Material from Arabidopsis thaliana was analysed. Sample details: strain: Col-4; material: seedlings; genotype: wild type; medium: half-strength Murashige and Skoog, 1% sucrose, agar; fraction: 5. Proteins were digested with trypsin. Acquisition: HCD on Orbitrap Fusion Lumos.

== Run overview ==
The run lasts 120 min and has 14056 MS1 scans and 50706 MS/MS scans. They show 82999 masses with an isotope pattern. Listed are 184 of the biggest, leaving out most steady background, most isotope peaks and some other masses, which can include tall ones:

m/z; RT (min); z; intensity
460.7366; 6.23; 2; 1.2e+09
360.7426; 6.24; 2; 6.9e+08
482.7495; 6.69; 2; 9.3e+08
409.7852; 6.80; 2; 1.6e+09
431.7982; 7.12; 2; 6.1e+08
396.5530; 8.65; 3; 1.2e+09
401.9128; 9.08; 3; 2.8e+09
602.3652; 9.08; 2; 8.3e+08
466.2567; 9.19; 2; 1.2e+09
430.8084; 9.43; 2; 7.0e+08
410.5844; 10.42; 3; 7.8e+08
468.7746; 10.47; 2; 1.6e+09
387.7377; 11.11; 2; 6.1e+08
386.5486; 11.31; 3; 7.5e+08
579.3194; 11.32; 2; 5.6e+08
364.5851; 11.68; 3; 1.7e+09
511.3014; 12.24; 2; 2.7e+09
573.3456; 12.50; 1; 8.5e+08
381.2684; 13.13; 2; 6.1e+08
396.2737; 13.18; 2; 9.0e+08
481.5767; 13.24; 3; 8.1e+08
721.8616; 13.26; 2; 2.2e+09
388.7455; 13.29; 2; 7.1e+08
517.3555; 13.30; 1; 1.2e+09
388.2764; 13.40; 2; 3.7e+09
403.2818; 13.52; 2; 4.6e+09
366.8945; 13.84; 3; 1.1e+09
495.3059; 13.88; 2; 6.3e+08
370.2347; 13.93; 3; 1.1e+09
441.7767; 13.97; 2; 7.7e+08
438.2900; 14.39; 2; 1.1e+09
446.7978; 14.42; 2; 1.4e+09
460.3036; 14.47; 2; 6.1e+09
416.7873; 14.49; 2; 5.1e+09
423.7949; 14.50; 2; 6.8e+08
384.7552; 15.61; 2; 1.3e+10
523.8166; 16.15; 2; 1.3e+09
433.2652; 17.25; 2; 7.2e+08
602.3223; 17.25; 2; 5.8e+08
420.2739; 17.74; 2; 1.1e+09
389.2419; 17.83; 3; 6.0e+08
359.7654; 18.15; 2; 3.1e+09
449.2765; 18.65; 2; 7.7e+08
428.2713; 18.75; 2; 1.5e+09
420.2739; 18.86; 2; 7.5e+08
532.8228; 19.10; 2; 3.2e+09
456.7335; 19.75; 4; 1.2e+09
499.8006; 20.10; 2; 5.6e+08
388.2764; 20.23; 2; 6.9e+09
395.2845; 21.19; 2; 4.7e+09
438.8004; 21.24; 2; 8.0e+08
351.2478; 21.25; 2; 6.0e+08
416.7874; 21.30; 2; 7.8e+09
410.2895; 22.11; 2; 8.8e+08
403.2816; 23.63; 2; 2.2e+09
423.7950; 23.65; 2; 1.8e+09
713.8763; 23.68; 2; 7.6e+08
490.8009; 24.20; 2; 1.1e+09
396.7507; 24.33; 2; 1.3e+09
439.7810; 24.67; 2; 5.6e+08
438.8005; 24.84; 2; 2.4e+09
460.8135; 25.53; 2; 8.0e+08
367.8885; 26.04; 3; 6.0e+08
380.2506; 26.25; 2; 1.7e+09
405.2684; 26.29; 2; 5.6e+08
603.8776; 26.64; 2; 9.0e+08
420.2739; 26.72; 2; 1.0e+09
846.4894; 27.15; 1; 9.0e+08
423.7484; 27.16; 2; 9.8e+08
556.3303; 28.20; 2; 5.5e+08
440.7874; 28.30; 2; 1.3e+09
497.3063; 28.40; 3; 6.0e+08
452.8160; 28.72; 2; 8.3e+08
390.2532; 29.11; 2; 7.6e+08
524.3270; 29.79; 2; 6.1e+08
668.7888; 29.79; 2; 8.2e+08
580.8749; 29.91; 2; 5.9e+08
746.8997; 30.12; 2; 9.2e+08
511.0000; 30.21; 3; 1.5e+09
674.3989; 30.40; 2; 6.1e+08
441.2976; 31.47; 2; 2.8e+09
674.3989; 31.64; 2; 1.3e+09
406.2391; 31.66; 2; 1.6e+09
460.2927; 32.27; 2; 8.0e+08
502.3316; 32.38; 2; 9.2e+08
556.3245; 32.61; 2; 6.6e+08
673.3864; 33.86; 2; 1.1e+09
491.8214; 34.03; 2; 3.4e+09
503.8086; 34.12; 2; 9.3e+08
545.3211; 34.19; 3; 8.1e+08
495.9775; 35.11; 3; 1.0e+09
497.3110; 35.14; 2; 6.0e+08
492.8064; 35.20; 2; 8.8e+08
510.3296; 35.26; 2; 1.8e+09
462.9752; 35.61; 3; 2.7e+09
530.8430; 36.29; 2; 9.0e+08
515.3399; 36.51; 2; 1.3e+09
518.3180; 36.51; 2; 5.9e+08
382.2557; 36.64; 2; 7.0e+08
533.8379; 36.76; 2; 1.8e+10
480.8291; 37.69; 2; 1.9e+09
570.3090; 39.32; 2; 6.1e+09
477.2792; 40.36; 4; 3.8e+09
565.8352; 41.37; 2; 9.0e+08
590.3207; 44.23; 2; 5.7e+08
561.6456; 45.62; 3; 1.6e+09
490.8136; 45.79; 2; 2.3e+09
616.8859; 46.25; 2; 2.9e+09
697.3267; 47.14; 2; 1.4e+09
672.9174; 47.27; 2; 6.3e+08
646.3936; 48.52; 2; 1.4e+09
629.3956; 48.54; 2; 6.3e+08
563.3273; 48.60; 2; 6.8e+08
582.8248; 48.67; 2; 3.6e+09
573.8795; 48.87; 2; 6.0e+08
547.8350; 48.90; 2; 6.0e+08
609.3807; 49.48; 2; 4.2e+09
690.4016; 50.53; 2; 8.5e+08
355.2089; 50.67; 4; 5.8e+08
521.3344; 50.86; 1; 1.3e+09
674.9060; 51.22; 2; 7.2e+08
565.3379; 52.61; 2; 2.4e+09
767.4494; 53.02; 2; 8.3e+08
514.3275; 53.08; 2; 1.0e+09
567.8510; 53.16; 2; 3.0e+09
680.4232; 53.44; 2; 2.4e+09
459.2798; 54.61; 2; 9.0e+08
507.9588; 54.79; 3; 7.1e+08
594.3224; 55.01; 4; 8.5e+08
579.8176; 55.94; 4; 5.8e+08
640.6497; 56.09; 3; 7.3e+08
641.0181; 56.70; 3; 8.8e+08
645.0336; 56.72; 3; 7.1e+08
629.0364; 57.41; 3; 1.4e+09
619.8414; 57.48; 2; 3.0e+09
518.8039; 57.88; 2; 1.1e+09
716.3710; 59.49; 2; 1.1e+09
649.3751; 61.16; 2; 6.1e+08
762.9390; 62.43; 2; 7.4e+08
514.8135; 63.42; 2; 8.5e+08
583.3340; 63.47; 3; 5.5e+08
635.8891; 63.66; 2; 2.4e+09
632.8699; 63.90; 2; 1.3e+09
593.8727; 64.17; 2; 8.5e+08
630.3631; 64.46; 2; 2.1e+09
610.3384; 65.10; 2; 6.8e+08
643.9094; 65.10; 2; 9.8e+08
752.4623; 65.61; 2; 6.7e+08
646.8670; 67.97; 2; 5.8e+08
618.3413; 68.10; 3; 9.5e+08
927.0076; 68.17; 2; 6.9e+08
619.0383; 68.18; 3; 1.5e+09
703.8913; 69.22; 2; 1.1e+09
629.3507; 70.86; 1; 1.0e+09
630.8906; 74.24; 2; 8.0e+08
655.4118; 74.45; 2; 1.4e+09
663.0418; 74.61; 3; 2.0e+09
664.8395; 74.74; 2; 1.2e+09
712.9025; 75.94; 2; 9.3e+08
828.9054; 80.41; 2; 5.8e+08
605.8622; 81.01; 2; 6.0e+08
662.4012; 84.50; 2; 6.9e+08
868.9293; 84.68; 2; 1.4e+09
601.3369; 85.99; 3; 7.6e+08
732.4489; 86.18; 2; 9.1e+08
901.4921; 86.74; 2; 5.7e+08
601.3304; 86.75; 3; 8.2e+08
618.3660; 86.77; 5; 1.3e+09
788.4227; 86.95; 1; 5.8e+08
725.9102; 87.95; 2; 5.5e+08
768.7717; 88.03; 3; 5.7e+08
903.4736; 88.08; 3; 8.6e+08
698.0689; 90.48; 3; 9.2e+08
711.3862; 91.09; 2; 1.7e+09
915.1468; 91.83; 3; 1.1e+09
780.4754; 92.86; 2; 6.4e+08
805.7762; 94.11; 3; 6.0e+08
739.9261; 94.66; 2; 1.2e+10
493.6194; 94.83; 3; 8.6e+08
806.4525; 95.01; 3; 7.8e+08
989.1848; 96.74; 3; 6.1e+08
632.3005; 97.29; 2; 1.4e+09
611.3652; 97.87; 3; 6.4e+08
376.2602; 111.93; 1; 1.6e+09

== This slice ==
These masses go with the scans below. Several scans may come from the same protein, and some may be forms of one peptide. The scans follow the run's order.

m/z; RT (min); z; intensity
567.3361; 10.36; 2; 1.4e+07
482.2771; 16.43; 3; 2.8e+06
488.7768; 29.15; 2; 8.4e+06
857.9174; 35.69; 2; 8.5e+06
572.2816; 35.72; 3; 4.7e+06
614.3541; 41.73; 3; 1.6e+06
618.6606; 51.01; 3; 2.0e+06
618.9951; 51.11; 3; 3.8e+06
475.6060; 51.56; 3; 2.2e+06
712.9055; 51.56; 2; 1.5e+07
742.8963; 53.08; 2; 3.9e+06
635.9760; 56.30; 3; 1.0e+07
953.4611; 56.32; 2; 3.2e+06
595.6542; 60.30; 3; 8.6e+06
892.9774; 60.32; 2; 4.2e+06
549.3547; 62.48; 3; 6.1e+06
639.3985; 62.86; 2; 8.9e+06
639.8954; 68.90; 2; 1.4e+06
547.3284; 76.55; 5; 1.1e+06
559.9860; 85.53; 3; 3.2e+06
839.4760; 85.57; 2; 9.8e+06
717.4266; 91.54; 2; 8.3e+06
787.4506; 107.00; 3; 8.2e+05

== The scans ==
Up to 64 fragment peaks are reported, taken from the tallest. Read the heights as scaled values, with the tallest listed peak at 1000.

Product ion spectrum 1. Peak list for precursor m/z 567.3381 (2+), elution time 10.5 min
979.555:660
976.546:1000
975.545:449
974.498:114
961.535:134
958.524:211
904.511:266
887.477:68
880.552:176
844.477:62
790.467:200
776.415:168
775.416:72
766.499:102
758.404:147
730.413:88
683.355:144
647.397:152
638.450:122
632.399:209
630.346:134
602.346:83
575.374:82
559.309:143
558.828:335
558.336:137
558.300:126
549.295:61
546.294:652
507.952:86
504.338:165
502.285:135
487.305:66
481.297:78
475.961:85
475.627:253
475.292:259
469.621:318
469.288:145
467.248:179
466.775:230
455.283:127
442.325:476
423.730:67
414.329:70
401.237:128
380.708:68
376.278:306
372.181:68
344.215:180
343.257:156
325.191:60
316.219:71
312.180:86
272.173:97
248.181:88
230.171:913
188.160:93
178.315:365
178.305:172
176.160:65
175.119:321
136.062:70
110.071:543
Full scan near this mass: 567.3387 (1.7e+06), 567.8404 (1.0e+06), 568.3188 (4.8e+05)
Marked peaks:
- 376.278: y1 +K(+229.16)
- 575.374: y4 +GAA
- 790.467: y7 +GSA
- 344.215: b1 +(+229.16)-N
- 401.237: b2 +G
- 559.309: b4 +SA
- 758.404: b7 +GAA
- 316.219: a1
- 730.413: a7
- 558.336: parent-H2O 2+
- 558.828: parent-NH3 2+
- 230.171: cleaved tag
Peptide: (+229.16)-NGSAGAAK(+229.16) (25%) / (+229.16)-NGSAAGAK(+229.16) (10%)
The order of two neighbouring residues is in doubt.
From: Uncharacterized protein (At1g59710, A0A384L969), if the peptide is right

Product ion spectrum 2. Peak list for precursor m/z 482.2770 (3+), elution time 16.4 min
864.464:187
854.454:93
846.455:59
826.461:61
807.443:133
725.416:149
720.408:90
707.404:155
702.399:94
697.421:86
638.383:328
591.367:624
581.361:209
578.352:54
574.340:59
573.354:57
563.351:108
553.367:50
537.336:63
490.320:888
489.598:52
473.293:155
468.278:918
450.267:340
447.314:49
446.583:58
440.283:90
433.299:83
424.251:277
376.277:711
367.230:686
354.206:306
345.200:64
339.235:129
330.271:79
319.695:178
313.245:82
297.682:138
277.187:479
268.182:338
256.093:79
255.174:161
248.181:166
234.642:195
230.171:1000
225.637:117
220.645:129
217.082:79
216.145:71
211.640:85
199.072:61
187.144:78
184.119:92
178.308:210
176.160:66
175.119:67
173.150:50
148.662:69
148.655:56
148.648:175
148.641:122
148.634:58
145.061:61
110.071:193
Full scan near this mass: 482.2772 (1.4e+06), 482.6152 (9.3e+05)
Marked peaks:
- 376.277: y1 +K(+229.16)
- 490.320: y2 +N
- 591.367: y3 +T
- 720.408: y4 +E
- 807.443: y5 +S
- 864.464: y6 +G
- 367.230: b1 +(+229.16)-H
- 184.119: b1 2+
- 468.278: b2 +T
- 234.642: b2 2+
- 581.361: b3 +I
- 638.383: b4 +G
- 319.695: b4 2+
- 725.416: b5 +S
- 854.454: b6 +E
- 473.293: y2-NH3
- 573.354: y3-H2O
- 574.340: y3-NH3
- 702.399: y4-H2O
- 846.455: y6-H2O
- 450.267: b2-H2O
- 225.637: b2-H2O 2+
- 563.351: b3-H2O
- 707.404: b5-H2O
- 354.206: b5-H2O 2+
- 339.235: a1
- 440.283: a2
- 553.367: a3
- 697.421: a5
- 826.461: a6
- 145.061: int GS
- 199.072: int SE-H2O
- 217.082: int SE
- 110.071: H immonium
- 230.171: cleaved tag
Peptide: (+229.16)-HTIGSETNK(+229.16) (99%)
From: Protein ABA AND ROS SENSITIVE 1 (ARS1, Q9M8S7)

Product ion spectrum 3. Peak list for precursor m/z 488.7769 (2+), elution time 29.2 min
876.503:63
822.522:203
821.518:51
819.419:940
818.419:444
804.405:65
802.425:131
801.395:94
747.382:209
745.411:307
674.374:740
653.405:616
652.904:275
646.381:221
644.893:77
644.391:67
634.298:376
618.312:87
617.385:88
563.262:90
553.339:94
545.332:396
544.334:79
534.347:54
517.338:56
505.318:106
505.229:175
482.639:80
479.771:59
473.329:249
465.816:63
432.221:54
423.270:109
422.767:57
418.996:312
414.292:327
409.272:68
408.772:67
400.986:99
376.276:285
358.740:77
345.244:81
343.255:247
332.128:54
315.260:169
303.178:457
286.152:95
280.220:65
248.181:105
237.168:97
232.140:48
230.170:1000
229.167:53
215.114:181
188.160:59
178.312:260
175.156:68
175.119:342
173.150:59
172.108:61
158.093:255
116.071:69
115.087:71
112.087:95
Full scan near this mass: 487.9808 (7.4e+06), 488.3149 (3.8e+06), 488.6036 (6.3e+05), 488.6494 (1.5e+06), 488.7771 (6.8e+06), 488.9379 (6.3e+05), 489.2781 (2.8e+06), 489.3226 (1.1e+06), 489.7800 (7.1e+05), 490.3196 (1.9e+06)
Marked peaks:
- 175.119: y1 +R
- 232.140: y2 +G
- 303.178: y3 +A
- 432.221: y4 +E
- 563.262: y5 +M
- 634.298: y6 +A
- 343.255: b1 +(+229.16)-L
- 414.292: b2 +A
- 545.332: b3 +M
- 674.374: b4 +E
- 745.411: b5 +A
- 158.093: y1-NH3
- 215.114: y2-NH3
- 286.152: y3-NH3
- 315.260: a1
- 517.338: a3
- 646.381: a4
- 479.771: parent-H2O 2+
- 332.128: int AME
- 112.087: R-NH3 immonium
- 230.170: cleaved tag
Peptide: (+229.16)-LAMEAGR (99%)
From: UDP-glycosyltransferase 75B1 (UGT75B1, Q9LR44)

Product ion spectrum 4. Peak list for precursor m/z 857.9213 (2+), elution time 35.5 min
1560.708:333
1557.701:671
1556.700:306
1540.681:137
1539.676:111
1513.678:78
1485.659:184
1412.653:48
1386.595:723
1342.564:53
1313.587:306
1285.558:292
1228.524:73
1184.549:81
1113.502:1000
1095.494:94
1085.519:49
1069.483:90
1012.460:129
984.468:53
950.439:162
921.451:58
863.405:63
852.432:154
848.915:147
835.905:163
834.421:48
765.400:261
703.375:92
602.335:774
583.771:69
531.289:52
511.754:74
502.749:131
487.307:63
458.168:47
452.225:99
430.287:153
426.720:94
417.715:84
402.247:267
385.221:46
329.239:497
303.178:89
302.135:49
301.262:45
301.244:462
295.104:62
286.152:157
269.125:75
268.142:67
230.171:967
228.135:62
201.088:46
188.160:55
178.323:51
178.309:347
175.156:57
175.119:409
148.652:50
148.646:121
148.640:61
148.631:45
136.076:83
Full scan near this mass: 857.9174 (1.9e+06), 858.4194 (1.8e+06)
Marked peaks:
- 175.119: y1 +R
- 303.178: y2 +Q
- 402.247: y3 +V
- 531.289: y4 +E
- 703.375: y6 +TA
- 863.405: y7 +C(+57.02)
- 950.439: y8 +S
- 1228.524: y10 +DY
- 1285.558: y11 +G
- 1386.595: y12 +T
- 329.239: b1 +(+229.16)-V
- 430.287: b2 +T
- 487.307: b3 +G
- 602.335: b4 +D
- 765.400: b5 +Y
- 852.432: b6 +S
- 1012.460: b7 +C(+57.02)
- 1113.502: b8 +T
- 1184.549: b9 +A
- 1313.587: b10 +E
- 1412.653: b11 +V
- 286.152: y2-NH3
- 385.221: y3-NH3
- 834.421: b6-H2O
- 1095.494: b8-H2O
- 301.244: a1
- 984.468: a7
- 1085.519: a8
- 848.915: parent-H2O 2+
- 201.088: int AE
- 228.135: int VQ
- 302.135: int TAE
- 136.076: Y immonium
- 230.171: cleaved tag
Peptide: (+229.16)-VTGDYSC(+57.02)TAEVQR (99%)
From: Probable pectin methylesterase CGR2 (CGR2, Q9M2Y6)

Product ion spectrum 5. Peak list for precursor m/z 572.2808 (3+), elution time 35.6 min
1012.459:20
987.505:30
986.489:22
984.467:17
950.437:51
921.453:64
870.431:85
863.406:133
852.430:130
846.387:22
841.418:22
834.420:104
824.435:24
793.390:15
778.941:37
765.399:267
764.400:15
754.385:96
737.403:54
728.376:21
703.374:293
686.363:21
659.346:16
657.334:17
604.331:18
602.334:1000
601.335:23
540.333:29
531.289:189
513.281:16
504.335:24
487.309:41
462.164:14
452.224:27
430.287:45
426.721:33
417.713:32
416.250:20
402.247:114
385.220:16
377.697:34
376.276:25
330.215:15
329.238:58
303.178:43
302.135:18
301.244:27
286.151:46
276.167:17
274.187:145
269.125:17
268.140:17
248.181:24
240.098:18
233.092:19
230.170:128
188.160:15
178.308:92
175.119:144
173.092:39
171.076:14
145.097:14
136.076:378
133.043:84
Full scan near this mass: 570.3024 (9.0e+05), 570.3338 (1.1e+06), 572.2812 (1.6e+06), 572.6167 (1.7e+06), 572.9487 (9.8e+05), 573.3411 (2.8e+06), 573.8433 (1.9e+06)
The same neutral mass as scan 4, at another charge and at about the same time. Shared peaks include scan 4's b7, y1, y2, y3, y4, y6, y7 and y8.
Marked peaks:
- 175.119: y1 +R
- 303.178: y2 +Q
- 402.247: y3 +V
- 531.289: y4 +E
- 703.374: y6 +TA
- 863.406: y7 +C(+57.02)
- 950.437: y8 +S
- 329.238: b1 +(+229.16)-V
- 430.287: b2 +T
- 487.309: b3 +G
- 602.334: b4 +D
- 765.399: b5 +Y
- 852.430: b6 +S
- 1012.459: b7 +C(+57.02)
- 286.151: y2-NH3
- 385.220: y3-NH3
- 513.281: y4-H2O
- 834.420: b6-H2O
- 301.244: a1
- 737.403: a5
- 824.435: a6
- 984.467: a7
- 145.097: int TA-CO
- 173.092: int TA
- 302.135: int TAE
- 462.164: int C(+57.02)TAE
- 133.043: C(cam) immonium
- 136.076: Y immonium
- 230.170: cleaved tag
Peptide: (+229.16)-VTGDYSC(+57.02)TAEVQR (98%)
From: Probable pectin methylesterase CGR2 (CGR2, Q9M2Y6)

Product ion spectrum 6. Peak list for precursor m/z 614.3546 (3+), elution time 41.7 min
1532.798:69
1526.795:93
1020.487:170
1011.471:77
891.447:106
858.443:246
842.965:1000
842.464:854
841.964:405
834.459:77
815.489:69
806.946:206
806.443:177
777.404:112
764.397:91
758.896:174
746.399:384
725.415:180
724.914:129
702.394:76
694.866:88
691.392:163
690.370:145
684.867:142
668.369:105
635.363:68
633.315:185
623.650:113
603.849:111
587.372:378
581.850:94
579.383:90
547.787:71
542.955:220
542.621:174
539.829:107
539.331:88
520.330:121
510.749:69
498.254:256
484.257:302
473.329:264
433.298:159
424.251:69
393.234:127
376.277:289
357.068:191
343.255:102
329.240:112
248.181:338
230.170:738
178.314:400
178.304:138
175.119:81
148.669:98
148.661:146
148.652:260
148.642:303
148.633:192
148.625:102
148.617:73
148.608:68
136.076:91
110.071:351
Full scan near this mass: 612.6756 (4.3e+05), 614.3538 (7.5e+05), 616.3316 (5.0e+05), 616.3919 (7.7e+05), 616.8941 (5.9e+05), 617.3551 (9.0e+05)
Marked peaks:
- 376.277: y1 +K(+229.16)
- 473.329: y2 +P
- 539.331: y5 2+ +SC(+57.02)K(+229.16)
- 603.849: y6 2+ +E
- 668.369: y7 2+ +E
- 724.914: y8 2+ +L
- 393.234: b1 +(+229.16)-Y
- 635.363: b3 +LE
- 764.397: b4 +E
- 1011.471: b6 +SC(+57.02)
- 684.867: b7 2+ +K(+229.16)
- 746.399: b4-H2O
- 136.076: Y immonium
- 230.170: cleaved tag
- 539.829: y5 2+ isotope
- 725.415: y8 2+ isotope
Peptide: (+229.16)-YLEESC(+57.02)K(+229.16)PK(+229.16) (99%)
From: Cytochrome b-c1 complex subunit 6-1, mitochondrial (QCR6-1, Q0WWE3)

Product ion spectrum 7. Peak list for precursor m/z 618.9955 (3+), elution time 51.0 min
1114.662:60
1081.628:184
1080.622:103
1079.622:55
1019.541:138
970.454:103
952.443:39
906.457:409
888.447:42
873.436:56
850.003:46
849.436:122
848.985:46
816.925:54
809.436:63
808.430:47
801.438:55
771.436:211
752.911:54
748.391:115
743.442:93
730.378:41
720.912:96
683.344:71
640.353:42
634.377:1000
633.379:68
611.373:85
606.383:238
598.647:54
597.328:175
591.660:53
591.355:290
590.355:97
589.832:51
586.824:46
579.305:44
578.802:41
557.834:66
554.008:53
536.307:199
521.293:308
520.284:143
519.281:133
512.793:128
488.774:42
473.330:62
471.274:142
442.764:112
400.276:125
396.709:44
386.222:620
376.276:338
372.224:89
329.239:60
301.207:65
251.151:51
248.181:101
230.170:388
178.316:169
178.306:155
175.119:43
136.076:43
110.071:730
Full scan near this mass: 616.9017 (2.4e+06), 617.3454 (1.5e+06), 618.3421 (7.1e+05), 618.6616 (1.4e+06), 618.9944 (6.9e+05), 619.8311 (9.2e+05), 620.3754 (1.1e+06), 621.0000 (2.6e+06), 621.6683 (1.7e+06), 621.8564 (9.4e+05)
Marked peaks:
- 376.276: y1 +K(+229.16)
- 536.307: y2 +C(+57.02)
- 683.344: y3 +M(+15.99)
- 970.454: y6 +GTE
- 301.207: b1 +(+229.16)-A
- 521.293: b3 +YG
- 634.377: b4 +I
- 771.436: b5 +H
- 386.222: b5 2+
- 442.764: b6 2+ +L
- 471.274: b7 2+ +G
- 519.281: y2-NH3
- 748.391: y4-CH4SO
- 849.436: y5-CH4SO
- 906.457: y6-CH4SO
- 952.443: y6-H2O
- 1019.541: y7-CH4SO
- 512.793: b8-H2O 2+
- 606.383: a4
- 743.442: a5
- 597.328: parent-CH4SO 3+
- 251.151: int IH
- 110.071: H immonium
- 136.076: Y immonium
- 230.170: cleaved tag
- 520.284: y2-NH3 isotope
Peptide: (+229.16)-AYGIHLGTEM(+15.99)C(+57.02)K(+229.16) picked at isotope +1 (99%)
From: Methylenetetrahydrofolate reductase (NADH) 2 (MTHFR2, O80585)

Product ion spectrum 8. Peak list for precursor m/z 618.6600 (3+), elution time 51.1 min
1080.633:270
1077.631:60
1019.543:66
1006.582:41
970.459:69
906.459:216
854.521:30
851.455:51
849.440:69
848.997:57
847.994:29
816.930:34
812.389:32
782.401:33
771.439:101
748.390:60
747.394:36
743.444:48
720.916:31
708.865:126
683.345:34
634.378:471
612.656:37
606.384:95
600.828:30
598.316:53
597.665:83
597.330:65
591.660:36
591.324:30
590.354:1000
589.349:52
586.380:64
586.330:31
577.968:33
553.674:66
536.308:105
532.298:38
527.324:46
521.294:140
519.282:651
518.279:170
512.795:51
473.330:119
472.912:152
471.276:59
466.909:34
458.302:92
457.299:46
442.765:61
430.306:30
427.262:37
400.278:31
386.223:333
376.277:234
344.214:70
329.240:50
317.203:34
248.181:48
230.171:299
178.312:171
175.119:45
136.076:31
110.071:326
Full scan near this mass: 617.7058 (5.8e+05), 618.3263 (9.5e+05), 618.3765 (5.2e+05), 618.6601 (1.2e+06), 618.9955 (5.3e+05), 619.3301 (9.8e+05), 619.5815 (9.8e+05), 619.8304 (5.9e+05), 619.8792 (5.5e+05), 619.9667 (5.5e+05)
Marked peaks:
- 376.277: y1 +K(+229.16)
- 536.308: y2 +C(+57.02)
- 683.345: y3 +M(+15.99)
- 812.389: y4 +E
- 970.459: y6 +GT
- 521.294: b3 +(+229.16)-AYG
- 634.378: b4 +I
- 771.439: b5 +H
- 386.223: b5 2+
- 442.765: b6 2+ +L
- 471.276: b7 2+ +G
- 519.282: y2-NH3
- 748.390: y4-CH4SO
- 849.440: y5-CH4SO
- 906.459: y6-CH4SO
- 1019.543: y7-CH4SO
- 512.795: b8-H2O 2+
- 606.384: a4
- 743.444: a5
- 597.330: parent-CH4SO 3+
- 612.656: parent-H2O 3+
- 110.071: H immonium
- 136.076: Y immonium
- 230.171: cleaved tag
- 597.665: parent-CH4SO 3+ isotope
Peptide: (+229.16)-AYGIHLGTEM(+15.99)C(+57.02)K(+229.16) (99%)
From: Methylenetetrahydrofolate reductase (NADH) 2 (MTHFR2, O80585)

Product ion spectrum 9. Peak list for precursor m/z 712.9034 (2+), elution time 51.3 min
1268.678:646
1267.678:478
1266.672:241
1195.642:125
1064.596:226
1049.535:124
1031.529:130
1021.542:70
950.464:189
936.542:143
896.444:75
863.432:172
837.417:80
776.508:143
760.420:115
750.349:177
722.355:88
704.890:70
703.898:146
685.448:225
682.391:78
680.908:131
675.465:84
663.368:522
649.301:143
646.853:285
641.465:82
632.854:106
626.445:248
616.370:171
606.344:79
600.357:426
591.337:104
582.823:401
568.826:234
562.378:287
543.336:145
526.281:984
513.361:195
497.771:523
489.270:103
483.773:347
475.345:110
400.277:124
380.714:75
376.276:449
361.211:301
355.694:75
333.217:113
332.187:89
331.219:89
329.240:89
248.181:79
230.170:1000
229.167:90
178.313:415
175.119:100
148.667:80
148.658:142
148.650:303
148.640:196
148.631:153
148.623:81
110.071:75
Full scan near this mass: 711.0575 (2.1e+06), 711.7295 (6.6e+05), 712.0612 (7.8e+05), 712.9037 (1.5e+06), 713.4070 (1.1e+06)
Marked peaks:
- 376.276: y1 +K(+229.16)
- 475.345: y2 +V
- 562.378: y3 +S
- 675.465: y4 +L
- 776.508: y5 +T
- 936.542: y6 +C(+57.02)
- 1064.596: y7 +Q
- 361.211: b1 +(+229.16)-M
- 489.270: b2 +Q
- 649.301: b3 +C(+57.02)
- 750.349: b4 +T
- 863.432: b5 +L
- 950.464: b6 +S
- 1049.535: b7 +V
- 1031.529: b7-H2O
- 333.217: a1
- 722.355: a4
- 1021.542: a7
- 703.898: parent-H2O 2+
- 230.170: cleaved tag
Peptide: (+229.16)-MQC(+57.02)TLSVK(+229.16) (99%)
From: GroES-like zinc-binding alcohol dehydrogenase family protein (HER2, F4KAS6)

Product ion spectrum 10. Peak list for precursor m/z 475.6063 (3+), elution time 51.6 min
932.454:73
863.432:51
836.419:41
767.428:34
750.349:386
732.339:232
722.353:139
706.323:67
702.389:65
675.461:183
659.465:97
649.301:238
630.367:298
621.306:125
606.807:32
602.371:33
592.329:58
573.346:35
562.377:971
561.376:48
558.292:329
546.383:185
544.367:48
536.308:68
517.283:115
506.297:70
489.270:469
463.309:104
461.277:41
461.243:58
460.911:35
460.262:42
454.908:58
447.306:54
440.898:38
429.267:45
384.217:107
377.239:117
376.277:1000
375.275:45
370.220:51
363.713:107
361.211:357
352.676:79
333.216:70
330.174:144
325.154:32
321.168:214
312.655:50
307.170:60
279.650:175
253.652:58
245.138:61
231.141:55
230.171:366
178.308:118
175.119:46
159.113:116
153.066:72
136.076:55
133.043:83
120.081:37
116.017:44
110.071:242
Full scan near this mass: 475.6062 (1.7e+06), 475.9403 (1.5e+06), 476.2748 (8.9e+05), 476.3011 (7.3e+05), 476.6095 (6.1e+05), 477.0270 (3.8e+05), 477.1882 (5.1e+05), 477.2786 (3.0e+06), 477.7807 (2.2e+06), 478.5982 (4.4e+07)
Same neutral mass as scan 9, in a different charge state and at about the same time. The peaks in common include that scan's b1, b2, b3, b4, b5, y1, y3 and y4.
Marked peaks:
- 376.277: y1 +K(+229.16)
- 562.377: y3 +SV
- 675.461: y4 +L
- 361.211: b1 +(+229.16)-M
- 489.270: b2 +Q
- 649.301: b3 +C(+57.02)
- 750.349: b4 +T
- 863.432: b5 +L
- 544.367: y3-H2O
- 460.262: y6-NH3 2+
- 732.339: b4-H2O
- 932.454: b6-H2O
- 333.216: a1
- 461.277: a2
- 621.306: a3
- 722.353: a4
- 133.043: C(cam) immonium
- 230.171: cleaved tag
Peptide: (+229.16)-MQC(+57.02)TLSVK(+229.16) (99%)
From: GroES-like zinc-binding alcohol dehydrogenase family protein (HER2, F4KAS6)

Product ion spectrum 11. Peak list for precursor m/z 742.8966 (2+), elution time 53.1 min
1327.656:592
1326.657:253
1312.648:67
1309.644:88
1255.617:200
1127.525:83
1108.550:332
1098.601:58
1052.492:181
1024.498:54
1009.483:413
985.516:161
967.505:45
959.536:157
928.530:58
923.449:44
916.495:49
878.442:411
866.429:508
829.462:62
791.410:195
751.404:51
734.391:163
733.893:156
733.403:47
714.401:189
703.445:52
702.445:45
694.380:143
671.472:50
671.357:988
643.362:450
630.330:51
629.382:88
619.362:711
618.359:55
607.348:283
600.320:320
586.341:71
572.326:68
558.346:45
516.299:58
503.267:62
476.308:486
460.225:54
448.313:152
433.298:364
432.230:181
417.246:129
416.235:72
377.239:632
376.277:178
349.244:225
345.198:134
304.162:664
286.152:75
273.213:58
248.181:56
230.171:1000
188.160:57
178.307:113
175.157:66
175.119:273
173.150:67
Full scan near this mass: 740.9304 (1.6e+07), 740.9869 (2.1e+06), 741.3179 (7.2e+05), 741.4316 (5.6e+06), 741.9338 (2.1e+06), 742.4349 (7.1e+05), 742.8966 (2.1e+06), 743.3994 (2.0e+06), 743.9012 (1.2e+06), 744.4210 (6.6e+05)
Marked peaks:
- 376.277: y1 +K(+229.16)
- 433.298: y2 +G
- 619.362: y4 +GE
- 734.391: y5 +D
- 791.410: y6 +G
- 878.442: y7 +S
- 1009.483: y8 +M
- 1108.550: y9 +V
- 377.239: b1 +(+229.16)-F
- 476.308: b2 +V
- 607.348: b3 +M
- 694.380: b4 +S
- 751.404: b5 +G
- 866.429: b6 +D
- 923.449: b7 +G
- 1052.492: b8 +E
- 349.244: a1
- 448.313: a2
- 1024.498: a8
- 733.893: parent-H2O 2+
- 230.171: cleaved tag
Peptide: (+229.16)-FVMSGDGEGK(+229.16) (99%)
From: Pre-mRNA-processing factor 17 (Q9XIJ3)

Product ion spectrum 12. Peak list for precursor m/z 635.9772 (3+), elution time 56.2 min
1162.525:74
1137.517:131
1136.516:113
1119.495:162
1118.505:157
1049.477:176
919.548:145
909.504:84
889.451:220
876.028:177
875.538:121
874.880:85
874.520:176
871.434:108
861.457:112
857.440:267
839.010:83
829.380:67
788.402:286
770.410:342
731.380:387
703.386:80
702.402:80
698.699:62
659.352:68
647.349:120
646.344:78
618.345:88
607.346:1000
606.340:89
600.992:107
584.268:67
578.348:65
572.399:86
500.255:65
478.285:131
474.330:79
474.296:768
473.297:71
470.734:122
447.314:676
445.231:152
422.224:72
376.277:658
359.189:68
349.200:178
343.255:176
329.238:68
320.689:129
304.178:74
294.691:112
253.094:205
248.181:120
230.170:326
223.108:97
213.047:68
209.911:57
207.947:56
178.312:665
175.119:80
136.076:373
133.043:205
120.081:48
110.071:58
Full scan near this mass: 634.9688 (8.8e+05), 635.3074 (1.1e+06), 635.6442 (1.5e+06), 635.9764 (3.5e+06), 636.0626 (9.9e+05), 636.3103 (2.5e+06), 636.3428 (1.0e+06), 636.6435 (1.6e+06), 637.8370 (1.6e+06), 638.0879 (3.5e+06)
Marked peaks:
- 376.277: y1 +K(+229.16)
- 447.314: y2 +A
- 607.346: y3 +C(+57.02)
- 304.178: y3 2+
- 770.410: y4 +Y
- 857.440: y5 +S
- 343.255: b1 +(+229.16)-I
- 474.296: b2 +M
- 731.380: b4 +PC(+57.02)
- 788.402: b5 +G
- 889.451: b6 +T
- 1049.477: b7 +C(+57.02)
- 1136.516: b8 +S
- 871.434: b6-H2O
- 703.386: a4
- 861.457: a6
- 133.043: C(cam) immonium
- 136.076: Y immonium
- 230.170: cleaved tag
- 1137.517: b8 isotope
Peptide: (+229.16)-IMPC(+57.02)GTC(+57.02)SYC(+57.02)AK(+229.16) (99%)
From: GroES-like zinc-binding alcohol dehydrogenase family protein (HER2, F4KAS6)

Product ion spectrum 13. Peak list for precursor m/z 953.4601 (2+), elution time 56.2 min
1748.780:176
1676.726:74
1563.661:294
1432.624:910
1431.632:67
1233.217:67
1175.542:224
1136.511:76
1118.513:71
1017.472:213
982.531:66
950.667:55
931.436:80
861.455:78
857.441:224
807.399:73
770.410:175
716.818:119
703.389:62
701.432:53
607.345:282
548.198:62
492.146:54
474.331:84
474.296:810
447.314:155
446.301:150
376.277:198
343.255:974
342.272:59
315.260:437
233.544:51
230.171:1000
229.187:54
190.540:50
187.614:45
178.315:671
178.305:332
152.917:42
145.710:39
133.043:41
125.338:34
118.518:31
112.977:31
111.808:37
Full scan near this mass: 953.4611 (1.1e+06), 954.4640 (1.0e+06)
The same neutral mass as scan 12, at another charge and at about the same time. Recurring here: scan 12's b1, b2, b8, y1, y2, y3, y4 and y5.
Marked peaks:
- 376.277: y1 +K(+229.16)
- 447.314: y2 +A
- 607.345: y3 +C(+57.02)
- 770.410: y4 +Y
- 857.441: y5 +S
- 1017.472: y6 +C(+57.02)
- 1118.513: y7 +T
- 1175.542: y8 +G
- 1432.624: y10 +PC(+57.02)
- 716.818: y10 2+
- 1563.661: y11 +M
- 343.255: b1 +(+229.16)-I
- 474.296: b2 +M
- 1136.511: b8
- 315.260: a1
- 446.301: a2
- 133.043: C(cam) immonium
- 230.171: cleaved tag
Peptide: (+229.16)-IMPC(+57.02)GTC(+57.02)SYC(+57.02)AK(+229.16) (99%)
From: GroES-like zinc-binding alcohol dehydrogenase family protein (HER2, F4KAS6)

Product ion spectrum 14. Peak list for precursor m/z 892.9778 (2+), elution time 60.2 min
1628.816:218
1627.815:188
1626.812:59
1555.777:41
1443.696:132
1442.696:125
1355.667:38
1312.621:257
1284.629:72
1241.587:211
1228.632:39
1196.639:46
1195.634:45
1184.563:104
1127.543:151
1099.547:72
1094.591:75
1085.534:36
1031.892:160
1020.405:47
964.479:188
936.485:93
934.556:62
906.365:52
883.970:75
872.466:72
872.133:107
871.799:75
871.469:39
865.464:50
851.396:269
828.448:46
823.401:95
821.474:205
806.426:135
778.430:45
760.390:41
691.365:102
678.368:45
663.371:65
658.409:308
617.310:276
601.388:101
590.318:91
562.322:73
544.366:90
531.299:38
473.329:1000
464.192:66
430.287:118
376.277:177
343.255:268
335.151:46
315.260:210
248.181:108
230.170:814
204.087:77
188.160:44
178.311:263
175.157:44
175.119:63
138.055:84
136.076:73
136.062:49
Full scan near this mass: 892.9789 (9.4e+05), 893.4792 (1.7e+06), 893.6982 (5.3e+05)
Marked peaks:
- 376.277: y1 +K(+229.16)
- 473.329: y2 +P
- 544.366: y3 +A
- 601.388: y4 +G
- 658.409: y5 +G
- 821.474: y6 +Y
- 934.556: y7 +L
- 1094.591: y8 +C(+57.02)
- 1195.634: y9 +T
- 1355.667: y10 +C(+57.02)
- 1442.696: y11 +S
- 343.255: b1 +(+229.16)-I
- 430.287: b2 +S
- 590.318: b3 +C(+57.02)
- 691.365: b4 +T
- 851.396: b5 +C(+57.02)
- 964.479: b6 +L
- 1127.543: b7 +Y
- 1184.563: b8 +G
- 1241.587: b9 +G
- 1312.621: b10 +A
- 315.260: a1
- 562.322: a3
- 663.371: a4
- 823.401: a5
- 936.485: a6
- 1099.547: a7
- 1284.629: a10
- 883.970: parent-H2O 2+
- 136.076: Y immonium
- 230.170: cleaved tag
- 1196.639: y9 isotope
- 1443.696: y11 isotope
Peptide: (+229.16)-ISC(+57.02)TC(+57.02)LYGGAPK(+229.16) (99%)
From: DEAD-box ATP-dependent RNA helicase 40 (RH40, Q9SQV1) (or a close relative)

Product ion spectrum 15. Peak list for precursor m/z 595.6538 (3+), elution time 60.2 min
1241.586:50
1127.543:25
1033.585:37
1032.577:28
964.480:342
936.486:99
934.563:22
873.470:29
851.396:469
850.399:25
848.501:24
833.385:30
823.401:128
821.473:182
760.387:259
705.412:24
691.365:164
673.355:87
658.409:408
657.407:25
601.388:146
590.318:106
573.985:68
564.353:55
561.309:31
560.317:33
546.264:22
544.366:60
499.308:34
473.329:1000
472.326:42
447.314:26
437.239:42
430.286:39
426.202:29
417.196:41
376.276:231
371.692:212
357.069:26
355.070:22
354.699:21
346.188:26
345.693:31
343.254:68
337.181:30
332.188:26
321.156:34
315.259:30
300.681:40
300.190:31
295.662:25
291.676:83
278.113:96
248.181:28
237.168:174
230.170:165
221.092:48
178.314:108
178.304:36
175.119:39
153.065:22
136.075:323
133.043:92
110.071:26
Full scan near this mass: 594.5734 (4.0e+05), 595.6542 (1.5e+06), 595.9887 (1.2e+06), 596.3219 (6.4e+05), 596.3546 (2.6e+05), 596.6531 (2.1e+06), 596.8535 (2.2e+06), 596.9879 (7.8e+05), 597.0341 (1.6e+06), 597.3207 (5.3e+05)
The same neutral mass as scan 14, in a different charge state and at about the same time. The peaks in common include scan 14's b9, y1, y2, y3, y4, y5, y6 and y7.
Marked peaks:
- 376.276: y1 +K(+229.16)
- 473.329: y2 +P
- 237.168: y2 2+
- 544.366: y3 +A
- 601.388: y4 +G
- 658.409: y5 +G
- 821.473: y6 +Y
- 934.563: y7 +L
- 343.254: b1 +(+229.16)-I
- 430.286: b2 +S
- 590.318: b3 +C(+57.02)
- 691.365: b4 +T
- 851.396: b5 +C(+57.02)
- 964.480: b6 +L
- 1127.543: b7 +Y
- 1241.586: b9 +GG
- 673.355: b4-H2O
- 833.385: b5-H2O
- 315.259: a1
- 823.401: a5
- 936.486: a6
- 221.092: int YG
- 278.113: int YGG
- 133.043: C(cam) immonium
- 136.075: Y immonium
- 230.170: cleaved tag
Peptide: (+229.16)-ISC(+57.02)TC(+57.02)LYGGAPK(+229.16) (99%)
From: DEAD-box ATP-dependent RNA helicase 40 (RH40, Q9SQV1) (or a close relative)

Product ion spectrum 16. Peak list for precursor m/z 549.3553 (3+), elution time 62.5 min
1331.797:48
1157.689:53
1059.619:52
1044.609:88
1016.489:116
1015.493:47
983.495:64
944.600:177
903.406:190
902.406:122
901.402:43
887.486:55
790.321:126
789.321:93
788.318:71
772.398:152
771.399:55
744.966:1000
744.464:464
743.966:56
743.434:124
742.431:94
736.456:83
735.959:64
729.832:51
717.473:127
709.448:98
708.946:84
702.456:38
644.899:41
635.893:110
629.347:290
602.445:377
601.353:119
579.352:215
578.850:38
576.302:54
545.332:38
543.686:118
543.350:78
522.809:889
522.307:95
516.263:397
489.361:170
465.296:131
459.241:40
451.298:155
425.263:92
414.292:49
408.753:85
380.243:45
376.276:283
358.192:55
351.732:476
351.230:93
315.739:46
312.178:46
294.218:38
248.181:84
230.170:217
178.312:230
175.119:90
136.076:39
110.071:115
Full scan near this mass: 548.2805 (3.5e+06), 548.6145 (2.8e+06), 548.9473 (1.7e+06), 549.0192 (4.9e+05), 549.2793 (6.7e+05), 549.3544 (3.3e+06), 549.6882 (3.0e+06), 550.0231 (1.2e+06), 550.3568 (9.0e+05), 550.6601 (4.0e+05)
Marked peaks:
- 376.276: y1 +K(+229.16)
- 489.361: y2 +I
- 602.445: y3 +L
- 717.473: y4 +D
- 944.600: y7 +GGL
- 1059.619: y8 +D
- 294.218: b1 2+ +(+229.16)-K(+229.16)
- 702.456: b2 +D
- 351.732: b2 2+
- 380.243: b3 2+ +G
- 408.753: b4 2+ +G
- 465.296: b5 2+ +L
- 1044.609: b6 +D
- 522.809: b6 2+
- 1157.689: b7 +L
- 579.352: b7 2+
- 635.893: b8 2+ +I
- 543.350: parent-H2O 3+
- 230.170: cleaved tag
- 543.686: parent-H2O 3+ isotope
Peptide: (+229.16)-K(+229.16)DGGLDLIK(+229.16) (99%)
From: Glutamine synthetase cytosolic isozyme 1-5 (GLN1-5, Q8GXW5)

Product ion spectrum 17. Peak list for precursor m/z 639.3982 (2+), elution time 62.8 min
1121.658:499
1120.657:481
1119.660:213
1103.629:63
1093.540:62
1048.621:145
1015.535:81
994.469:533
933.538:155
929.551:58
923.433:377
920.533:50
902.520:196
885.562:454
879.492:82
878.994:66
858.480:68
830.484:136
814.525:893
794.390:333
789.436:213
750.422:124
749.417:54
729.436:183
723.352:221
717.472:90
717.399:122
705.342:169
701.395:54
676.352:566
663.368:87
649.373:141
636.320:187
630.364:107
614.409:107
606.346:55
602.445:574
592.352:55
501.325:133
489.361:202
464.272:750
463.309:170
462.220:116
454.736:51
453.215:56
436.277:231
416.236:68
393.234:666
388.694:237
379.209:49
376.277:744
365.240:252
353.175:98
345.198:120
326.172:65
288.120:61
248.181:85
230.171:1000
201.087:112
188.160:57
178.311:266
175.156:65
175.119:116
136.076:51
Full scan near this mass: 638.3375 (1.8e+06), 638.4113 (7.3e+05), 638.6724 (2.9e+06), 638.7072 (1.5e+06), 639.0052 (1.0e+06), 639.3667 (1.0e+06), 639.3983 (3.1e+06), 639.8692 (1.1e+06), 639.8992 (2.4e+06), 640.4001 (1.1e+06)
Marked peaks:
- 376.277: y1 +K(+229.16)
- 489.361: y2 +I
- 602.445: y3 +L
- 717.472: y4 +D
- 814.525: y5 +P
- 885.562: y6 +A
- 393.234: b1 +(+229.16)-Y
- 464.272: b2 +A
- 676.352: b4 +PD
- 789.436: b5 +L
- 902.520: b6 +I
- 365.240: a1
- 436.277: a2
- 326.172: int PDL
- 136.076: Y immonium
- 230.171: cleaved tag
Peptide: (+229.16)-YAPDLIK(+229.16) (99%)
From: DEAD-box ATP-dependent RNA helicase 40 (RH40, Q9SQV1)

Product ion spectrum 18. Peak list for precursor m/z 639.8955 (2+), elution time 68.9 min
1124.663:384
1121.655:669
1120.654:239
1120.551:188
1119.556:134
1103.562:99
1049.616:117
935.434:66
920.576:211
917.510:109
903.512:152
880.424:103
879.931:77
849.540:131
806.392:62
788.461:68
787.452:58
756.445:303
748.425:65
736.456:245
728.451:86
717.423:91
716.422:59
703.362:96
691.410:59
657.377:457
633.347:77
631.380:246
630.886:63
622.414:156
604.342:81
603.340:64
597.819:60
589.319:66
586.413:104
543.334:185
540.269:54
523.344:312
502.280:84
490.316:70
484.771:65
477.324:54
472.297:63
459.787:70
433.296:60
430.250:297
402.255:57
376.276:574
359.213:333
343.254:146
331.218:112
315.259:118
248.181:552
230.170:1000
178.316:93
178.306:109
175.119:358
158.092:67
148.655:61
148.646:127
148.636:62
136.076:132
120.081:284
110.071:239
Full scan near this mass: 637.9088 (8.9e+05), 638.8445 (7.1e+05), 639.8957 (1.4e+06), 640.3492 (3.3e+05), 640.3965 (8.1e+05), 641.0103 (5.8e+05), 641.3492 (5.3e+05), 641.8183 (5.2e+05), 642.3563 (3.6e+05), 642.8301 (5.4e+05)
Marked peaks:
- 376.276: y1 +K(+229.16)
- 523.344: y2 +F
- 622.414: y3 +V
- 736.456: y4 +N
- 849.540: y5 +L
- 920.576: y6 +A
- 359.213: b1 +(+229.16)-E
- 430.250: b2 +A
- 543.334: b3 +L
- 657.377: b4 +N
- 756.445: b5 +V
- 903.512: b6 +F
- 331.218: a1
- 402.255: a2
- 728.451: a5
- 630.886: parent-H2O 2+
- 631.380: parent-NH3 2+
- 120.081: F immonium
- 230.170: cleaved tag
Peptide: (+229.16)-EALNVFK(+229.16) (99%)
From: Uncharacterized protein At5g49945 (At5g49945, Q94CC0)

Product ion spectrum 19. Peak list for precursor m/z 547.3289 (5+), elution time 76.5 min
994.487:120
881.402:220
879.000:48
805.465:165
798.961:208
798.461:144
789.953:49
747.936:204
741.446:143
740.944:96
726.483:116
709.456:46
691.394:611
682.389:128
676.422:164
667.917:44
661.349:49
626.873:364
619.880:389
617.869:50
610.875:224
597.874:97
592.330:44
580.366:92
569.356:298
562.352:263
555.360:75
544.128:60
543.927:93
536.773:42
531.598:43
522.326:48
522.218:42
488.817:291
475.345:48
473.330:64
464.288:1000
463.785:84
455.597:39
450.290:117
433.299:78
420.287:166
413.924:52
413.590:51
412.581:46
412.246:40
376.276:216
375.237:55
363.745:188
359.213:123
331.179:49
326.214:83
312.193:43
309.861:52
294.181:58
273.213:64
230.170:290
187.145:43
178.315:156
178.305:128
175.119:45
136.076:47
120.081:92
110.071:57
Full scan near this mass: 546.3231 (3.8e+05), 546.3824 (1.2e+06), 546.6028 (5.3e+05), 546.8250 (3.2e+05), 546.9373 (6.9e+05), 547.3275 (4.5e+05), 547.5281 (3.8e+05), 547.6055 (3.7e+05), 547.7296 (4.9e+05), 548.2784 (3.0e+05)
Marked peaks:
- 376.276: y1 +K(+229.16)
- 473.330: y2 +P
- 726.483: y4 +PR
- 363.745: y4 2+
- 420.287: y5 2+ +I
- 488.817: y6 2+ +H
- 326.214: y6 3+
- 562.352: y7 2+ +F
- 375.237: y7 3+
- 626.873: y8 2+ +E
- 691.394: y9 2+ +E
- 747.936: y10 2+ +I
- 798.461: y11 2+ +T
- 359.213: b1 +(+229.16)-E
- 464.288: b4 2+ +PNK(+229.16)
- 569.356: b6 2+ +PL
- 619.880: b7 2+ +T
- 676.422: b8 2+ +I
- 740.944: b9 2+ +E
- 805.465: b10 2+ +E
- 879.000: b11 2+ +F
- 709.456: y4-NH3
- 617.869: y8-H2O 2+
- 682.389: y9-H2O 2+
- 789.953: y11-NH3 2+
- 610.875: b7-H2O 2+
- 543.927: parent-NH3 5+
- 294.181: int PLT-H2O
- 312.193: int PLT
- 110.071: H immonium
- 120.081: F immonium
- 230.170: cleaved tag
- 544.128: parent-NH3 5+ isotope
- 741.446: b9 2+ isotope
- 798.961: y11 2+ isotope
Peptide: (+229.16)-EPNK(+229.16)PLTIEEFHIPRPK(+229.16) (99%)
From: GroES-like zinc-binding alcohol dehydrogenase family protein (HER2, F4KAS6)

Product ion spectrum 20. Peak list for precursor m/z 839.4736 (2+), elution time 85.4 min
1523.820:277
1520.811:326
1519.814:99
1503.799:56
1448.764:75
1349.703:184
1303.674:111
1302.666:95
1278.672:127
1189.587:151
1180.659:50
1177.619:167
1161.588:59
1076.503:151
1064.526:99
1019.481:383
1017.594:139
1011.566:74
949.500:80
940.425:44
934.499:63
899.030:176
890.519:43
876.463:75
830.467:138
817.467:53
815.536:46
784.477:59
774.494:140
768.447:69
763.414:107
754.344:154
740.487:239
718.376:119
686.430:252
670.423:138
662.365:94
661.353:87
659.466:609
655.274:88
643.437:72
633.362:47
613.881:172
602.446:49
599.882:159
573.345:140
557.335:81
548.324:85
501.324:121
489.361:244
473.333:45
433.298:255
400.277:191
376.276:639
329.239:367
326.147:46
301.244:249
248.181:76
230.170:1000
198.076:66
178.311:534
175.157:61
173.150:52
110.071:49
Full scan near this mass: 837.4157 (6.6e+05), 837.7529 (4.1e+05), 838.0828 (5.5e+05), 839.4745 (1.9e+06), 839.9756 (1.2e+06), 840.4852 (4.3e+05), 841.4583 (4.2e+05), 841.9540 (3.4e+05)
Marked peaks:
- 376.276: y1 +K(+229.16)
- 489.361: y2 +I
- 602.446: y3 +L
- 659.466: y4 +G
- 774.494: y5 +D
- 1017.594: y7 +GW
- 1177.619: y8 +C(+57.02)
- 1278.672: y9 +T
- 1349.703: y10 +A
- 329.239: b1 +(+229.16)-V
- 400.277: b2 +A
- 501.324: b3 +T
- 661.353: b4 +C(+57.02)
- 718.376: b5 +G
- 1019.481: b7 +WD
- 1076.503: b8 +G
- 1189.587: b9 +L
- 1302.666: b10 +I
- 301.244: a1
- 473.333: a3
- 633.362: a4
- 1161.588: a9
- 830.467: parent-H2O 2+
- 230.170: cleaved tag
- 1303.674: b10 isotope
Peptide: (+229.16)-VATC(+57.02)GWDGLIK(+229.16) (99%)
From: Pre-mRNA-processing factor 17 (Q9XIJ3)

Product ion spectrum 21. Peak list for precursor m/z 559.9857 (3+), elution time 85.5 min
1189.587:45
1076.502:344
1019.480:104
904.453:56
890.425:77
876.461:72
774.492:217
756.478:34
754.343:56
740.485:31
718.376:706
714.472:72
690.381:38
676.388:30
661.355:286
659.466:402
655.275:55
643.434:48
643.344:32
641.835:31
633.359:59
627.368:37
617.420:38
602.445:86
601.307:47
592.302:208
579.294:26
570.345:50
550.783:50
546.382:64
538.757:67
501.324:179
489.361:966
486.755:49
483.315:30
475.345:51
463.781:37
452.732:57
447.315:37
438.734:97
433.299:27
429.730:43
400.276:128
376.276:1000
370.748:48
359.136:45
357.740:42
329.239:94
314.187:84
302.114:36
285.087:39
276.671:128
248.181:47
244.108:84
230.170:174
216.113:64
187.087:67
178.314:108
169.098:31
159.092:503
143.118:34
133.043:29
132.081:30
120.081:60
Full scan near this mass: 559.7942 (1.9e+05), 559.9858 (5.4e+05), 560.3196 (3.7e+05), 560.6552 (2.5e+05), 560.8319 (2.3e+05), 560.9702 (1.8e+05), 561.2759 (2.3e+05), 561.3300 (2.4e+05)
The same neutral mass as scan 20, in a different charge state and at about the same time. Recurring here: that scan's b7, b8, b9, y1, y2, y3, y4 and y5.
Marked peaks:
- 376.276: y1 +K(+229.16)
- 489.361: y2 +I
- 602.445: y3 +L
- 659.466: y4 +G
- 774.492: y5 +D
- 329.239: b1 +(+229.16)-V
- 400.276: b2 +A
- 501.324: b3 +T
- 661.355: b4 +C(+57.02)
- 718.376: b5 +G
- 904.453: b6 +W
- 1019.480: b7 +D
- 1076.502: b8 +G
- 1189.587: b9 +L
- 756.478: y5-H2O
- 483.315: b3-H2O
- 643.344: b4-H2O
- 633.359: a4
- 690.381: a5
- 876.461: a6
- 216.113: int GW-CO
- 244.108: int GW
- 302.114: int WD
- 359.136: int GWD
- 133.043: C(cam) immonium
- 159.092: W immonium
- 230.170: cleaved tag
Peptide: (+229.16)-VATC(+57.02)GWDGLIK(+229.16) (99%)
From: Pre-mRNA-processing factor 17 (Q9XIJ3)

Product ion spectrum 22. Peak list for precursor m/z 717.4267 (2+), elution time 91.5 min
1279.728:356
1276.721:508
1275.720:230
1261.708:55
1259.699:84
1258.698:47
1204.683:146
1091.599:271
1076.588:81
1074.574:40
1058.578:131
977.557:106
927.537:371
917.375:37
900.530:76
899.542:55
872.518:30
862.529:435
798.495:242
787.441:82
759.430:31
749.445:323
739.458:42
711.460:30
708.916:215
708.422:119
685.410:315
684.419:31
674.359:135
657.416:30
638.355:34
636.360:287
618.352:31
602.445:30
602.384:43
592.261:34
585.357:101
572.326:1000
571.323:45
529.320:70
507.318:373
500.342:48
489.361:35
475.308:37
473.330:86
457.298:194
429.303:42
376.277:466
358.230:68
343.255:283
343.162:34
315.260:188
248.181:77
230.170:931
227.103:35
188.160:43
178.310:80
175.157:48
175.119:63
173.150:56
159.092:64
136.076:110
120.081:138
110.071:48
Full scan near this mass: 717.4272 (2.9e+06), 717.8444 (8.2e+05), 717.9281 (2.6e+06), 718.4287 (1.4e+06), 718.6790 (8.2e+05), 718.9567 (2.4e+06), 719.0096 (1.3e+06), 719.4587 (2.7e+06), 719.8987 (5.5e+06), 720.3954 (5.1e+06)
Marked peaks:
- 376.277: y1 +K(+229.16)
- 507.318: y2 +M
- 636.360: y3 +E
- 749.445: y4 +L
- 862.529: y5 +I
- 977.557: y6 +D
- 1091.599: y7 +N
- 343.255: b1 +(+229.16)-L
- 457.298: b2 +N
- 572.326: b3 +D
- 685.410: b4 +I
- 798.495: b5 +L
- 927.537: b6 +E
- 1058.578: b7 +M
- 618.352: y3-H2O
- 1074.574: y7-NH3
- 315.260: a1
- 429.303: a2
- 657.416: a4
- 899.542: a6
- 708.422: parent-H2O 2+
- 708.916: parent-NH3 2+
- 343.162: int NDI
- 230.170: cleaved tag
Peptide: (+229.16)-LNDILEMK(+229.16) (99%)
From: DEAD-box ATP-dependent RNA helicase 40 (RH40, Q9SQV1) (or a close relative)

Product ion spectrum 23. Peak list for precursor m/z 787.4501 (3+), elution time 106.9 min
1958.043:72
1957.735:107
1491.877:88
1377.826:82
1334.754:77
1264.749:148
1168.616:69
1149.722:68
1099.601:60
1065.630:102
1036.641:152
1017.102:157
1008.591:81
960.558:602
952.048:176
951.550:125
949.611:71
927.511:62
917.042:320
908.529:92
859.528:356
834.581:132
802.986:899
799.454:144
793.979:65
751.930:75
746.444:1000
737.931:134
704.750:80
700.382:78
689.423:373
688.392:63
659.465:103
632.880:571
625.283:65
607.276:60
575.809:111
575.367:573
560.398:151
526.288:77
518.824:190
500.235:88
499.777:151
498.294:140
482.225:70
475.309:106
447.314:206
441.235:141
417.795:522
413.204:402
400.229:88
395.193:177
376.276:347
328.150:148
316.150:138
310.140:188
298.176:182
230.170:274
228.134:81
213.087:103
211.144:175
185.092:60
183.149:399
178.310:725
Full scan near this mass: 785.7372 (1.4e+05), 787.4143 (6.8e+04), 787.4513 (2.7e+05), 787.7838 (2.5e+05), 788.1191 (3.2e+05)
Marked peaks:
- 376.276: y1 +K(+229.16)
- 834.581: y3 +TK(+229.16)
- 417.795: y3 2+
- 949.611: y4 +D
- 475.309: y4 2+
- 1036.641: y5 +S
- 518.824: y5 2+
- 1149.722: y6 +L
- 575.367: y6 2+
- 1264.749: y7 +D
- 632.880: y7 2+
- 1377.826: y8 +L
- 689.423: y8 2+
- 1491.877: y9 +N
- 746.444: y9 2+
- 802.986: y10 2+ +L
- 859.528: y11 2+ +L
- 917.042: y12 2+ +D
- 960.558: y13 2+ +S
- 1017.102: y14 2+ +L
- 1065.630: y15 2+ +P
- 328.150: b3 +(+42.01)-TSP
- 441.235: b4 +L
- 737.931: y9-NH3 2+
- 793.979: y10-H2O 2+
- 908.529: y12-NH3 2+
- 951.550: y13-H2O 2+
- 952.048: y13-NH3 2+
- 1008.591: y14-NH3 2+
- 213.087: b2-H2O
- 310.140: b3-H2O
- 625.283: b6-H2O
- 183.149: int PL-CO
- 185.092: int SP
- 211.144: int PL
- 228.134: int LN
- 298.176: int SPL
- 316.150: int LSD
- 413.204: int PLSD
- 526.288: int PLSDL
- 230.170: cleaved tag
Peptide: (+42.01)-TSPLSDLLNLDLSDTK(+229.16)K(+229.16) (99%)
From: Glutamine synthetase cytosolic isozyme 1-5 (GLN1-5, Q8GXW5)

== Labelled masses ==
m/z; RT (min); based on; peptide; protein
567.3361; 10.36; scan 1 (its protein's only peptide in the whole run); (+229.16)-NGSAGAAK(+229.16) (only a guess); Uncharacterized protein (A0A384L969), if the peptide is right (rests on one peptide)
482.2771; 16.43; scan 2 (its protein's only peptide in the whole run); (+229.16)-HTIGSETNK(+229.16); ARS1 (rests on one peptide)
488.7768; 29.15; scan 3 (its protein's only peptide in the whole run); (+229.16)-LAMEAGR; UGT75B1 (rests on one peptide)
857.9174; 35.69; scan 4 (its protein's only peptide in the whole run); (+229.16)-VTGDYSC(+57.02)TAEVQR; CGR2 (rests on one peptide)
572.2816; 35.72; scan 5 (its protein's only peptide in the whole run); (+229.16)-VTGDYSC(+57.02)TAEVQR; CGR2 (rests on one peptide)
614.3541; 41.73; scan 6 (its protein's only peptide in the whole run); (+229.16)-YLEESC(+57.02)K(+229.16)PK(+229.16); QCR6-1 (rests on one peptide)
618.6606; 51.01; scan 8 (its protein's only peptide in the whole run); (+229.16)-AYGIHLGTEM(+15.99)C(+57.02)K(+229.16); MTHFR2 (rests on one peptide)
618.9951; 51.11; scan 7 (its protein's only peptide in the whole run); (+229.16)-AYGIHLGTEM(+15.99)C(+57.02)K(+229.16) picked at isotope +1; MTHFR2 (rests on one peptide)
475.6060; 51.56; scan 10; (+229.16)-MQC(+57.02)TLSVK(+229.16); HER2
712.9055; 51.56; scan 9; (+229.16)-MQC(+57.02)TLSVK(+229.16); HER2
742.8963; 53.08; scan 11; (+229.16)-FVMSGDGEGK(+229.16); Pre-mRNA-processing factor 17 (Q9XIJ3)
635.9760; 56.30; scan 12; (+229.16)-IMPC(+57.02)GTC(+57.02)SYC(+57.02)AK(+229.16); HER2
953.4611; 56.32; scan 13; (+229.16)-IMPC(+57.02)GTC(+57.02)SYC(+57.02)AK(+229.16); HER2
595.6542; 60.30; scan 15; (+229.16)-ISC(+57.02)TC(+57.02)LYGGAPK(+229.16); RH40 (or a close relative)
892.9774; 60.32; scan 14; (+229.16)-ISC(+57.02)TC(+57.02)LYGGAPK(+229.16); RH40 (or a close relative)
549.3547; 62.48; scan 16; (+229.16)-K(+229.16)DGGLDLIK(+229.16); GLN1-5
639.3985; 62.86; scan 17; (+229.16)-YAPDLIK(+229.16); RH40
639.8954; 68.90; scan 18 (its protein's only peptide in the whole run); (+229.16)-EALNVFK(+229.16); At5g49945 (rests on one peptide)
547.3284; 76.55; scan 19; (+229.16)-EPNK(+229.16)PLTIEEFHIPRPK(+229.16); HER2
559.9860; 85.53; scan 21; (+229.16)-VATC(+57.02)GWDGLIK(+229.16); Pre-mRNA-processing factor 17 (Q9XIJ3)
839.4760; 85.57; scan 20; (+229.16)-VATC(+57.02)GWDGLIK(+229.16); Pre-mRNA-processing factor 17 (Q9XIJ3)
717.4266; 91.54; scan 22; (+229.16)-LNDILEMK(+229.16); RH40 (or a close relative)
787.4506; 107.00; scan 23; (+42.01)-TSPLSDLLNLDLSDTK(+229.16)K(+229.16); GLN1-5

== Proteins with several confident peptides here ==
- Scans 9, 10, 12, 13 and 19: 3 peptides of GroES-like zinc-binding alcohol dehydrogenase family protein (HER2, F4KAS6). These scans cover residues 63-79, 146-157 and 329-336 of its 427 residues.
- Scans 11, 20 and 21: 2 peptides of Pre-mRNA-processing factor 17 (Q9XIJ3). These scans cover residues 516-525 and 560-570 of its 616 residues.
- Scans 14, 15, 17 and 22: 3 peptides of DEAD-box ATP-dependent RNA helicase 40 (RH40, Q9SQV1). These scans cover residues 536-547, 568-575 and 790-796 of its 1088 residues. 2 of the peptides could also come from a close relative.
- Scans 16 and 23: 2 peptides of Glutamine synthetase cytosolic isozyme 1-5 (GLN1-5, Q8GXW5). These scans cover residues 2-18 and 259-267 of its 353 residues.